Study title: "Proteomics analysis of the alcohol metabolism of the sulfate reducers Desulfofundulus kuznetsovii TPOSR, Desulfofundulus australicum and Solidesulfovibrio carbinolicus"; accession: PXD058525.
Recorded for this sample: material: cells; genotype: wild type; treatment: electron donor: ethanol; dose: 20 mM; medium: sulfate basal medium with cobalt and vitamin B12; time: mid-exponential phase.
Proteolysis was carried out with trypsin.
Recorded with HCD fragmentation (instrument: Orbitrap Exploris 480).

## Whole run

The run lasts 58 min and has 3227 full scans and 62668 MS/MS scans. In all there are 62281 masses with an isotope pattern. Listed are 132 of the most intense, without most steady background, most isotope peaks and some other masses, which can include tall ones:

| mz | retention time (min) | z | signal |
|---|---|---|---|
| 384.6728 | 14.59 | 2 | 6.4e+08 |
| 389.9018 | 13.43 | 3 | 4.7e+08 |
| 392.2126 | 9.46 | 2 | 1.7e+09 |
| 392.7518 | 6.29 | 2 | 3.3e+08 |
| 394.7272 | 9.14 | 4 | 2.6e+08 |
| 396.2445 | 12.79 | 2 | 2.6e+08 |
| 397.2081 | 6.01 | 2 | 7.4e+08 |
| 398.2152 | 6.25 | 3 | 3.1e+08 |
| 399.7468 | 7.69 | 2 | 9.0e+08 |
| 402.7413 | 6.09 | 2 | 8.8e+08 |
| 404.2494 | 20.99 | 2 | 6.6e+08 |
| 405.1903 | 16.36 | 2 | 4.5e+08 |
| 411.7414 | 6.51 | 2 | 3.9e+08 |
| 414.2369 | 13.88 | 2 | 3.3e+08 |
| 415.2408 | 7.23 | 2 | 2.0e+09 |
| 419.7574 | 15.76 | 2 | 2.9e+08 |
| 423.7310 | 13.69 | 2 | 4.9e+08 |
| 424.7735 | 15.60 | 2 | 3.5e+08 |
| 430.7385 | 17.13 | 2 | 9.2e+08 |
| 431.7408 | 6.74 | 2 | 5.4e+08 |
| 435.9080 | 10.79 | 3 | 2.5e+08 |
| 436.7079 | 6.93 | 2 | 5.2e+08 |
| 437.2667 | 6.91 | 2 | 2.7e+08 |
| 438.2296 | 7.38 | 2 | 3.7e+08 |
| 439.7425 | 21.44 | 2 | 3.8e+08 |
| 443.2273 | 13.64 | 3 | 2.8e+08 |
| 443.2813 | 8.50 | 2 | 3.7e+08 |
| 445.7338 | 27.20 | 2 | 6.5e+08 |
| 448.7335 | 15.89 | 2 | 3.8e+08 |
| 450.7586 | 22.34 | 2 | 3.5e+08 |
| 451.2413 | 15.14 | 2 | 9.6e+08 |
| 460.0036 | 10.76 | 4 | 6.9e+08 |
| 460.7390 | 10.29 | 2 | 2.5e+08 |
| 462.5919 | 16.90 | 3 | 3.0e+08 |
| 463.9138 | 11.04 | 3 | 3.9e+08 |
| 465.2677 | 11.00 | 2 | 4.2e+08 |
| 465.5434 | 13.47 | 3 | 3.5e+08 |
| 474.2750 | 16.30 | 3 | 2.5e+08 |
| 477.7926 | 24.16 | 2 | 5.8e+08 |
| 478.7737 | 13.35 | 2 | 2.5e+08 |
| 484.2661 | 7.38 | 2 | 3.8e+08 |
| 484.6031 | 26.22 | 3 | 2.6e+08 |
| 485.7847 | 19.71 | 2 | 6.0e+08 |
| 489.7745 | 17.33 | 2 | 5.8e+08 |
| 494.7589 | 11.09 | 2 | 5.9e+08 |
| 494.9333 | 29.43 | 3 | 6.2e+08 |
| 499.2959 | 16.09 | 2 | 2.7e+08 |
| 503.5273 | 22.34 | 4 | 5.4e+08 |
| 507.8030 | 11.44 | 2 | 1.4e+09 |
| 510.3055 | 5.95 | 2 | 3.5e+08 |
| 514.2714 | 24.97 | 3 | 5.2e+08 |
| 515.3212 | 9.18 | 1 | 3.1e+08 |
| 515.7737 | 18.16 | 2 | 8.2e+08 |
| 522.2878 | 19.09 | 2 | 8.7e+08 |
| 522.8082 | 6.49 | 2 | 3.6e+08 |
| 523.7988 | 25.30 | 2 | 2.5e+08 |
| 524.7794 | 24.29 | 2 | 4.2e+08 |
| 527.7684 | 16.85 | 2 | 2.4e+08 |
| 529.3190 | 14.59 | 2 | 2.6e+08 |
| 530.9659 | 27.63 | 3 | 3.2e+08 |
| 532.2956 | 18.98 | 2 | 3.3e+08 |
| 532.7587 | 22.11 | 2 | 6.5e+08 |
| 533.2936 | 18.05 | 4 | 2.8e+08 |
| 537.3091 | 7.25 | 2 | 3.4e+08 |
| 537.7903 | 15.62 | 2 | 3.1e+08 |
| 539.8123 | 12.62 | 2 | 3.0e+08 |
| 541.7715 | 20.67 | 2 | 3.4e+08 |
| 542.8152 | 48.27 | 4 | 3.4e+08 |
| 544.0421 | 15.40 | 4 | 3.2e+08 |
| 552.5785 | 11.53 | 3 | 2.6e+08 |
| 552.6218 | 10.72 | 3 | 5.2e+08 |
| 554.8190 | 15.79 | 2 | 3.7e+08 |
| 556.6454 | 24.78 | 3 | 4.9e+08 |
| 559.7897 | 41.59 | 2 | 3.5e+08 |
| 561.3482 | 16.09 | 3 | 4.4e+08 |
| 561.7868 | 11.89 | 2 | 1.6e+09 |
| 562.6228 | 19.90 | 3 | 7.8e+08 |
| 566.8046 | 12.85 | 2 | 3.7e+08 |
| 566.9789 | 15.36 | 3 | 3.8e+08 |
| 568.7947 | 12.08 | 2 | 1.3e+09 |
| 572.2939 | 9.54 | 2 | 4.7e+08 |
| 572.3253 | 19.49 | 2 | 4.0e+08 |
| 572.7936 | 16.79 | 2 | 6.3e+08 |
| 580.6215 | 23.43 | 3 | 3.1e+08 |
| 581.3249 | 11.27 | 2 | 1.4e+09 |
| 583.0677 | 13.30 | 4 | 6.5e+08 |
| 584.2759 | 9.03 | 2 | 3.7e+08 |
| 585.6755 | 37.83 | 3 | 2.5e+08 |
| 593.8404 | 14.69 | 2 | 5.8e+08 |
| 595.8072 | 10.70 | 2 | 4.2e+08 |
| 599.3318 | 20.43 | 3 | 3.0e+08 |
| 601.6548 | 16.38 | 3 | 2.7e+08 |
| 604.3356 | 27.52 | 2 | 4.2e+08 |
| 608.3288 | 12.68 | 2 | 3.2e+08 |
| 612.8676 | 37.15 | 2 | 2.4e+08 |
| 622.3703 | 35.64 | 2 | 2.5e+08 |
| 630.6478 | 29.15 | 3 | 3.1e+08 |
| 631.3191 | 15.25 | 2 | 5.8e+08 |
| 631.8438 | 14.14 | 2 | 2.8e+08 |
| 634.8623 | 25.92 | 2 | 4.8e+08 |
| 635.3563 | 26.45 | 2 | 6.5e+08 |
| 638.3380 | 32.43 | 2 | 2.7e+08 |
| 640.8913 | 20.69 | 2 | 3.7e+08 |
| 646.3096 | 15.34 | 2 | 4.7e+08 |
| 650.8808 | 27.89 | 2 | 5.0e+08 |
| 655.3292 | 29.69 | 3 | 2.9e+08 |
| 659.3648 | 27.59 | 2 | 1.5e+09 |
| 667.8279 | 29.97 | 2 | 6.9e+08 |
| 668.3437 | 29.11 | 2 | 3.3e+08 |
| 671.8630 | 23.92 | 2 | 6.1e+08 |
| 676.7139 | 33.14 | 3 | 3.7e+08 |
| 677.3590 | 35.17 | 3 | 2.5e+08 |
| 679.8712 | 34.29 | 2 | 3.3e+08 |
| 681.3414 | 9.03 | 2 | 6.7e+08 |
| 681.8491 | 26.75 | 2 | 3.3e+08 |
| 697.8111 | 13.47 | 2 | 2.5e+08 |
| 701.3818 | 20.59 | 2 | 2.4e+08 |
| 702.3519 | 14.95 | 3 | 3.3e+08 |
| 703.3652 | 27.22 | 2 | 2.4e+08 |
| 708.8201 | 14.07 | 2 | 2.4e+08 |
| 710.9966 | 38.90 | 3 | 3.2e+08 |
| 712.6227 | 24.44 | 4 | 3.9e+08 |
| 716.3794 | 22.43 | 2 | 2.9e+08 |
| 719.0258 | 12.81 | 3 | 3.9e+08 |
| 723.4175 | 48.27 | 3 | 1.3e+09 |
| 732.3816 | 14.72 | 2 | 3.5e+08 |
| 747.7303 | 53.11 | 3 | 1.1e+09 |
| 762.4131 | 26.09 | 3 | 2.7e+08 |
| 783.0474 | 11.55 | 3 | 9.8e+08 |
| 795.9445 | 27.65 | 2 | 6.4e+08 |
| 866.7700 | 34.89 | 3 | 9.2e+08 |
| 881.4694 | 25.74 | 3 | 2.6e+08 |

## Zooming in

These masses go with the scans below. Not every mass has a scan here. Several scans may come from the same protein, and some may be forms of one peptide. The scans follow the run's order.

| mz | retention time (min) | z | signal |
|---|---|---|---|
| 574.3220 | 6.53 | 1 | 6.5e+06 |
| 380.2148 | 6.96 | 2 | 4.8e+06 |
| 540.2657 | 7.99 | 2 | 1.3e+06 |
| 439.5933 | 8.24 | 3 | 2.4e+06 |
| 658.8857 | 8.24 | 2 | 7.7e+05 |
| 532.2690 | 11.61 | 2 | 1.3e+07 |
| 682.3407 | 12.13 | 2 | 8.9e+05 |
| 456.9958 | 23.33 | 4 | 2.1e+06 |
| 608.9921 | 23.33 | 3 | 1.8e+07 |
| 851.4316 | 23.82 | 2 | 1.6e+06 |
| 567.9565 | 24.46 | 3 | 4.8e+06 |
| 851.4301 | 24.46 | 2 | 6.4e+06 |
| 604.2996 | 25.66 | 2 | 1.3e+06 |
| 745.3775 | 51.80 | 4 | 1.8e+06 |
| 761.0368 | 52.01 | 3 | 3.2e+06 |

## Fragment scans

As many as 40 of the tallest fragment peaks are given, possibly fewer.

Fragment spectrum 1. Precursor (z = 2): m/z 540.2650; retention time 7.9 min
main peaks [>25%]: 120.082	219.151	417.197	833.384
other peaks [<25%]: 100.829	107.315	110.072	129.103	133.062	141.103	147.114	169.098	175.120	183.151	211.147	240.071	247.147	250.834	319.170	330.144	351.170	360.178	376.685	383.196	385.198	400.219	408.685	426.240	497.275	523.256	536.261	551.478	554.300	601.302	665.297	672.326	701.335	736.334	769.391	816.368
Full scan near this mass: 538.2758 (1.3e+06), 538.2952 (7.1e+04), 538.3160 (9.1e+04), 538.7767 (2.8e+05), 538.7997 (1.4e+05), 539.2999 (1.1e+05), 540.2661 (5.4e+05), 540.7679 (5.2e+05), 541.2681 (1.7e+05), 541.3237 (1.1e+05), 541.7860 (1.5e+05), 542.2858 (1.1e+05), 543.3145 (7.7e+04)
Fragment matches:
133.062  y_1
536.261  y_4
665.297  y_5
736.334  y_6
833.384  y_7
417.197  y_7++
247.147  b_2
601.302  y_5-CH4SO
769.391  y_7-CH4SO
816.368  y_7-NH3
385.198  y_7-CH4SO++
408.685  y_7-NH3++
219.151  a_2
141.103  int(PA-CO)
169.098  int(PA)
426.240  int(PAEK)
554.300  int(PAEKQ)
701.335  int(PAEKQM[Oxidation])
120.082  F immonium
Best hit: FVPAEKQM[Oxidation]N, probability 0.95
Protein: Branched chain amino acid ABC transporter substrate-binding protein (C3Y92_10800, A0A4P6HKD2, Solidesulfovibrio carbinolicus)

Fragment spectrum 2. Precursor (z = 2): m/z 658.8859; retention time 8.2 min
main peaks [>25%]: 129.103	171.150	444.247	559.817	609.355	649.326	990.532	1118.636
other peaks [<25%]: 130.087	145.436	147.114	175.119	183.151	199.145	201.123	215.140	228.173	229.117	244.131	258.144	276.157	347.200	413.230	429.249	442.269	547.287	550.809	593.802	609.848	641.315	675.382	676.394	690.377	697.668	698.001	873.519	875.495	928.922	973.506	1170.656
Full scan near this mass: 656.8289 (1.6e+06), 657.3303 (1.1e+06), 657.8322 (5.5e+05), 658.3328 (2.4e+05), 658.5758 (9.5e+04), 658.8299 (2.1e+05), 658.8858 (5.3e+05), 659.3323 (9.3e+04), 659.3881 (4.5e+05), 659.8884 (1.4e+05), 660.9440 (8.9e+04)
Fragment matches:
147.114  y_1
276.157  y_2
444.247  y_4
875.495  y_8
990.532  y_9
1118.636  y_10
559.817  y_10++
609.355  y_11++
199.145  b_2
442.269  b_4
873.519  b_8
1170.656  b_11
129.103  y_1-H2O
130.087  y_1-NH3
258.144  y_2-H2O
429.249  y_8-H2O++
973.506  y_9-NH3
550.809  y_10-H2O++
171.150  a_2
228.173  int(VK)
244.131  int(KD)
Best hit: VVKDGKFVPAEK, probability 0.99
Protein: Branched chain amino acid ABC transporter substrate-binding protein (C3Y92_10800, A0A4P6HKD2, Solidesulfovibrio carbinolicus)

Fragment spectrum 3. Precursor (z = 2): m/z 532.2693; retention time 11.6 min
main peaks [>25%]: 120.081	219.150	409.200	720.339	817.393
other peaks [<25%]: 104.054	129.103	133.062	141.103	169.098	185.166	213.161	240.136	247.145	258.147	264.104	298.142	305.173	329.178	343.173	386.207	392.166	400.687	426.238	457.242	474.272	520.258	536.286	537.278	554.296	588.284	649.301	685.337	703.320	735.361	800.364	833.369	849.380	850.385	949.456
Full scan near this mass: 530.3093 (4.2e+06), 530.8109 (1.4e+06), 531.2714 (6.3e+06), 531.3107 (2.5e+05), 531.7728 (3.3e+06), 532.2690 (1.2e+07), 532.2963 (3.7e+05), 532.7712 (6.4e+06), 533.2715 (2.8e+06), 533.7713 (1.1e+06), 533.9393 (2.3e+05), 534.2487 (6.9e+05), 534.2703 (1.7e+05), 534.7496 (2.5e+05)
Compared with scan 1, this peptide measures about 15.99 Da lighter. Shared peaks include scan 1's b_2 and y_1. Shifted by that mass, divided by the ion's charge: that scan's y_4 to 520.258, y_5 to 649.301, y_6 to 720.339, y_7 to 817.393, y_7++ to 409.200.
Fragment matches:
133.062  y_1
264.104  y_2
392.166  y_3
520.258  y_4
649.301  y_5
720.339  y_6
817.393  y_7
409.200  y_7++
247.145  b_2
800.364  y_7-NH3
400.687  y_7-NH3++
219.150  a_2
141.103  int(PA-CO)
169.098  int(PA)
240.136  int(EK-H2O)
258.147  int(EK)
298.142  int(PAE)
386.207  int(EKQ)
426.238  int(PAEK)
457.242  int(AEKQ)
554.296  int(PAEKQ)
685.337  int(PAEKQM)
104.054  M immonium
120.081  F immonium
Best hit: FVPAEKQMN, probability 0.99
Protein: Branched chain amino acid ABC transporter substrate-binding protein (C3Y92_10800, A0A4P6HKD2, Solidesulfovibrio carbinolicus)

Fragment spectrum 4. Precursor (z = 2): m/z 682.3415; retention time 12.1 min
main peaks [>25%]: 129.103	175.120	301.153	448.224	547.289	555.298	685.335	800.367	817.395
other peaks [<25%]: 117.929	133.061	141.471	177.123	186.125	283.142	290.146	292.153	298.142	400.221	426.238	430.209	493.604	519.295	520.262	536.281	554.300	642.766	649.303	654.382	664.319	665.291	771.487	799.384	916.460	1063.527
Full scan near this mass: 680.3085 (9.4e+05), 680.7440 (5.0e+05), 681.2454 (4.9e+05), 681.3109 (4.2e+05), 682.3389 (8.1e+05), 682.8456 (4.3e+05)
Compared with scan 3, the neutral mass is about 300.14 Da heavier. The peaks in common include that scan's y_1, y_4, y_5 and y_7. Shifted by that mass: scan 3's b_2 to 547.289 (b_5 here).
Fragment matches:
133.061  y_1
520.262  y_4
649.303  y_5
817.395  y_7
916.460  y_8
1063.527  y_9
301.153  b_3
448.224  b_4
547.289  b_5
799.384  y_7-H2O
800.367  y_7-NH3
283.142  b_3-H2O
430.209  b_4-H2O
519.295  a_5
186.125  int(GK)
298.142  int(PAE)
426.238  int(PAEK)
554.300  int(PAEKQ)
685.335  int(PAEKQM)
Best hit: DGKFVPAEKQMN, probability 0.99
Protein: Branched chain amino acid ABC transporter substrate-binding protein (C3Y92_10800, A0A4P6HKD2, Solidesulfovibrio carbinolicus)

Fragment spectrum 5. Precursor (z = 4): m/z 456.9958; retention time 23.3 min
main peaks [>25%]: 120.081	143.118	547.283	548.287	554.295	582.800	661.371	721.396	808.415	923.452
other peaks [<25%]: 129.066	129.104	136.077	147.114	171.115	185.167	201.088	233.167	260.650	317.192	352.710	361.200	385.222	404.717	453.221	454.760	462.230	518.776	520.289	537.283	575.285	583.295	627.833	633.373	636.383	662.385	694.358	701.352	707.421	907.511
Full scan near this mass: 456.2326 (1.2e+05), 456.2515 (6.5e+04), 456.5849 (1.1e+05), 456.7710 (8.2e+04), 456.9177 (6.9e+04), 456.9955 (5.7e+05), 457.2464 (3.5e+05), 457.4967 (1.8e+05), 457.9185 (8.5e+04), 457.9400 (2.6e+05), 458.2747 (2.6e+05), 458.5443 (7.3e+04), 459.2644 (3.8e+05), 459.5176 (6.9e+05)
Fragment matches:
147.114  y_1
721.396  y_6
361.200  y_6++
404.717  y_7++
923.452  y_8
462.230  y_8++
518.776  y_9++
547.283  y_10++
582.800  y_11++
385.222  b_3
548.287  b_4
661.371  b_5
129.104  y_1-H2O
453.221  y_8-H2O++
520.289  a_4
633.373  a_5
129.066  int(AG)
143.118  int(GL-CO)
171.115  int(GL)
575.285  int(PEKGY)
136.077  Y immonium
Best hit: IRDYLAGLDSPEKGYK, probability 0.99
Protein: Branched chain amino acid ABC transporter substrate-binding protein (C3Y92_10800, A0A4P6HKD2, Solidesulfovibrio carbinolicus)

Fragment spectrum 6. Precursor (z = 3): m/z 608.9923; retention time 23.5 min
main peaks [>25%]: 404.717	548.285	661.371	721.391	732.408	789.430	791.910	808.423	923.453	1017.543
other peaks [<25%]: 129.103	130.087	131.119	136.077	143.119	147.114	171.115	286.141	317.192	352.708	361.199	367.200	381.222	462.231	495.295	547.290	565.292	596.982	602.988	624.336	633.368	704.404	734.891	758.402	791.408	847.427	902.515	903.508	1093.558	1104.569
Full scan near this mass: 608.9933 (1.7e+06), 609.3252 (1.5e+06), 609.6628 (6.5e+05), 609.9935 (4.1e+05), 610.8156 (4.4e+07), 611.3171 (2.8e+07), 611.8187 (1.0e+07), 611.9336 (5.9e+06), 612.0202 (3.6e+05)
The same neutral mass as scan 5, in a different charge state and at about the same time. Shared peaks include scan 5's b_4, b_5, y_1, y_6, y_6++, y_7++, y_8 and y_8++.
Fragment matches:
147.114  y_1
367.200  y_3
495.295  y_4
624.336  y_5
721.391  y_6
361.199  y_6++
808.423  y_7
404.717  y_7++
923.453  y_8
462.231  y_8++
1093.558  y_10
548.285  b_4
661.371  b_5
732.408  b_6
789.430  b_7
902.515  b_8
1017.543  b_9
1104.569  b_10
758.402  b_14++
129.103  y_1-H2O
130.087  y_1-NH3
602.988  p-H2O+++
143.119  int(GL-CO)
171.115  int(GL)
286.141  int(GLD)
136.077  Y immonium
Best hit: IRDYLAGLDSPEKGYK, probability 0.99
Protein: Branched chain amino acid ABC transporter substrate-binding protein (C3Y92_10800, A0A4P6HKD2, Solidesulfovibrio carbinolicus)

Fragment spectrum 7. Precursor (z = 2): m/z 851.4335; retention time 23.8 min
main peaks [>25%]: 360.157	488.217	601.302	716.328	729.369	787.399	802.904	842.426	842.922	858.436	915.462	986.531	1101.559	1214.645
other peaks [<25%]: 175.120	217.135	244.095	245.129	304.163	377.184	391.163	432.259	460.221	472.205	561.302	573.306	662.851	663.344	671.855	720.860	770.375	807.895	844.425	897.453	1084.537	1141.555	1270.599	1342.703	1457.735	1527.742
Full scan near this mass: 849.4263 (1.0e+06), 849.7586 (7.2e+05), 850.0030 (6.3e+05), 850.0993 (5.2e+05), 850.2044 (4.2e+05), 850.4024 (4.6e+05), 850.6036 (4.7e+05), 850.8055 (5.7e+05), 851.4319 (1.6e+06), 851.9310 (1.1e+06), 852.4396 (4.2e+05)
Fragment matches:
175.120  y_1
986.531  y_10
1101.559  y_11
1214.645  y_12
787.399  y_15++
488.217  b_5
601.302  b_6
716.328  b_7
1527.742  b_16
1084.537  y_11-NH3
460.221  a_5
573.306  a_6
842.426  p-H2O++
842.922  p-NH3++
360.157  int(PDF)
Best hit: AGPDFIDPGHHALAAGR, probability 0.90
Protein: Cobyrinate a,c-diamide synthase (cbiA, A0A4P6HSU7, Solidesulfovibrio carbinolicus)

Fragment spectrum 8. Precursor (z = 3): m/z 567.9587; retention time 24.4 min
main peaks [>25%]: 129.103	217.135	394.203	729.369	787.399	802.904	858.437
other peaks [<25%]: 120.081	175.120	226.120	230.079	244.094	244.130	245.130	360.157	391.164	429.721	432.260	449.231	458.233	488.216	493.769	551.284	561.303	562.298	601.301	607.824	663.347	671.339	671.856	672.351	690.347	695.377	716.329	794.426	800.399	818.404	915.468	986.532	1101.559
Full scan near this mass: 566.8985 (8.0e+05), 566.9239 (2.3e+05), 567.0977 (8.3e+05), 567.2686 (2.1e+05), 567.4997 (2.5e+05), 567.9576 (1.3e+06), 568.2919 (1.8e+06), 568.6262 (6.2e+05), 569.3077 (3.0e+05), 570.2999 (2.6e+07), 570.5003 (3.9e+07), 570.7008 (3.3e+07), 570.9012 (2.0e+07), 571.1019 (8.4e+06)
The same neutral mass as scan 7, in a different charge state. Recurring here: that scan's b_5, b_6, b_7, y_1, y_10, y_11 and y_15++.
Fragment matches:
175.120  y_1
986.532  y_10
493.769  y_10++
1101.559  y_11
551.284  y_11++
607.824  y_12++
787.399  y_15++
226.120  b_3
488.216  b_5
601.301  b_6
716.329  b_7
672.351  y_13-H2O++
360.157  int(PDF)
120.081  F immonium
Best hit: AGPDFIDPGHHALAAGR, probability 0.90
Protein: Cobyrinate a,c-diamide synthase (cbiA, A0A4P6HSU7, Solidesulfovibrio carbinolicus)

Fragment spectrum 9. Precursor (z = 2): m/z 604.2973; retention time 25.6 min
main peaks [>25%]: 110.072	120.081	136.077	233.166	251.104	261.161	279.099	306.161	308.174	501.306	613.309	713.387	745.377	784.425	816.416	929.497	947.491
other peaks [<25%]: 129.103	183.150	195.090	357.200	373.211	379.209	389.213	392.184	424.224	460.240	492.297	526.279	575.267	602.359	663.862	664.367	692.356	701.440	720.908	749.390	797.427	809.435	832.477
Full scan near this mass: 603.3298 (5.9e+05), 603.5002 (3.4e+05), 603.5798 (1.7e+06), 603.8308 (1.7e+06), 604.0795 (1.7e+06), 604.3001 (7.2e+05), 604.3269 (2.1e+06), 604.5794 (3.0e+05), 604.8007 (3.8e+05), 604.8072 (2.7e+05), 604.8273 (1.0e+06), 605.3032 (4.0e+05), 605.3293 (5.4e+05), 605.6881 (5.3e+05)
Fragment matches:
373.211  y_3
460.240  y_4
575.267  y_5
745.377  y_7
816.416  y_8
929.497  y_9
279.099  b_2
392.184  b_3
129.103  y_1-H2O
251.104  a_2
136.077  Y immonium
Best hit: DYLAGLDSPEK, probability 0.99
Protein: Branched chain amino acid ABC transporter substrate-binding protein (C3Y92_10800, A0A4P6HKD2, Solidesulfovibrio carbinolicus)
Further peaks fit a co-eluting peptide: IGHLAPLSTVEHAIYPVSHNQK/4 at m/z 603.58, with b_3 308.174, y_3 389.213, b_5 492.297, y_4 526.279, y_5 613.309, y_7 809.435

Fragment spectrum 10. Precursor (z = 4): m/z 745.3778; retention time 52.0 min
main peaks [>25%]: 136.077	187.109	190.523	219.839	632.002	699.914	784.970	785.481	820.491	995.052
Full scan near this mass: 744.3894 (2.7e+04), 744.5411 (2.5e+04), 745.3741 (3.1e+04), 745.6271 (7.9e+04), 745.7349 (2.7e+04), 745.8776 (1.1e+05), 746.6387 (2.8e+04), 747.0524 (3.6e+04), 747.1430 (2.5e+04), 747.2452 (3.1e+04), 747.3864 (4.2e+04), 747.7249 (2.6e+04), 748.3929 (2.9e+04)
Fragment matches:
699.914  y_14++
784.970  y_16++
820.491  y_17++
995.052  y_20++
187.109  a_2
136.077  Y immonium
Best hit: DVDWMSANAYDAAGIVAEAIAKVGADRAK, probability 0.60
Protein: Branched chain amino acid ABC transporter substrate-binding protein (C3Y92_10800, A0A4P6HKD2, Solidesulfovibrio carbinolicus), if the peptide is right

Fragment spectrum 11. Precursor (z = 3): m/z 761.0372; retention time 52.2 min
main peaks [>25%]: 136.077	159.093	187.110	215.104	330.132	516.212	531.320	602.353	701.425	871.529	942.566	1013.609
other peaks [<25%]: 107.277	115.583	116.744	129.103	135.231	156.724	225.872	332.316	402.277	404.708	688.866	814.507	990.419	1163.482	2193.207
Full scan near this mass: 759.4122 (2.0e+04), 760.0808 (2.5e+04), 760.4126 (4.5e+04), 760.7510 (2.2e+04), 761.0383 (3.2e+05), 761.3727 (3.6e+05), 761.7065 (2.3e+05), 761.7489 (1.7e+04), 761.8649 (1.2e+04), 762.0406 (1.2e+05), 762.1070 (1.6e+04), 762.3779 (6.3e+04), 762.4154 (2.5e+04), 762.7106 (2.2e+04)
Fragment matches:
402.277  y_4
531.320  y_5
602.353  y_6
701.425  y_7
814.507  y_8
871.529  y_9
942.566  y_10
1013.609  y_11
215.104  b_2
330.132  b_3
516.212  b_4
129.103  y_1-H2O
187.110  a_2
136.077  Y immonium
159.093  W immonium
Best hit: DVDWMSANAYDAAGIVAEAIAK, probability 0.99
Protein: Branched chain amino acid ABC transporter substrate-binding protein (C3Y92_10800, A0A4P6HKD2, Solidesulfovibrio carbinolicus)

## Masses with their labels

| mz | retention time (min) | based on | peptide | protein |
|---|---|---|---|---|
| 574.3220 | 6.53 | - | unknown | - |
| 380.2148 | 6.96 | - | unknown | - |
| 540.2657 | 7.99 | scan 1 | FVPAEKQM[Oxidation]N | Branched chain amino acid ABC transporter substrate-binding protein (A0A4P6HKD2) |
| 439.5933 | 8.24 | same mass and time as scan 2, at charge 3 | VVKDGKFVPAEK | Branched chain amino acid ABC transporter substrate-binding protein (A0A4P6HKD2) |
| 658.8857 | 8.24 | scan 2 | VVKDGKFVPAEK | Branched chain amino acid ABC transporter substrate-binding protein (A0A4P6HKD2) |
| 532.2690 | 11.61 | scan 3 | FVPAEKQMN | Branched chain amino acid ABC transporter substrate-binding protein (A0A4P6HKD2) |
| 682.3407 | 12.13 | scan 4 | DGKFVPAEKQMN | Branched chain amino acid ABC transporter substrate-binding protein (A0A4P6HKD2) |
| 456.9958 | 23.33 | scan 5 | IRDYLAGLDSPEKGYK | Branched chain amino acid ABC transporter substrate-binding protein (A0A4P6HKD2) |
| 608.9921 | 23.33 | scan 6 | IRDYLAGLDSPEKGYK | Branched chain amino acid ABC transporter substrate-binding protein (A0A4P6HKD2) |
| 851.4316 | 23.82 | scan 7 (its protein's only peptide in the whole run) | AGPDFIDPGHHALAAGR | cbiA (rests on one peptide) |
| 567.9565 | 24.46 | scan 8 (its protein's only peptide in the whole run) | AGPDFIDPGHHALAAGR | cbiA (rests on one peptide) |
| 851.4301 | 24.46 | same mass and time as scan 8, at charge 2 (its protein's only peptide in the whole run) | AGPDFIDPGHHALAAGR | cbiA (rests on one peptide) |
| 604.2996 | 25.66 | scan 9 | DYLAGLDSPEK | Branched chain amino acid ABC transporter substrate-binding protein (A0A4P6HKD2) |
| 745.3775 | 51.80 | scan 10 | DVDWMSANAYDAAGIVAEAIAKVGADRAK (uncertain) | Branched chain amino acid ABC transporter substrate-binding protein (A0A4P6HKD2), if the peptide is right |
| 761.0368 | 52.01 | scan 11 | DVDWMSANAYDAAGIVAEAIAK | Branched chain amino acid ABC transporter substrate-binding protein (A0A4P6HKD2) |

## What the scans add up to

- Scans 1, 2, 3, 4, 5, 6, 9 and 11: 6 peptides of Branched chain amino acid ABC transporter substrate-binding protein (C3Y92_10800, A0A4P6HKD2, Solidesulfovibrio carbinolicus). These scans cover residues 308-329, 337-352 and 374-388 of its 388 residues. Scan 10 may belong here too.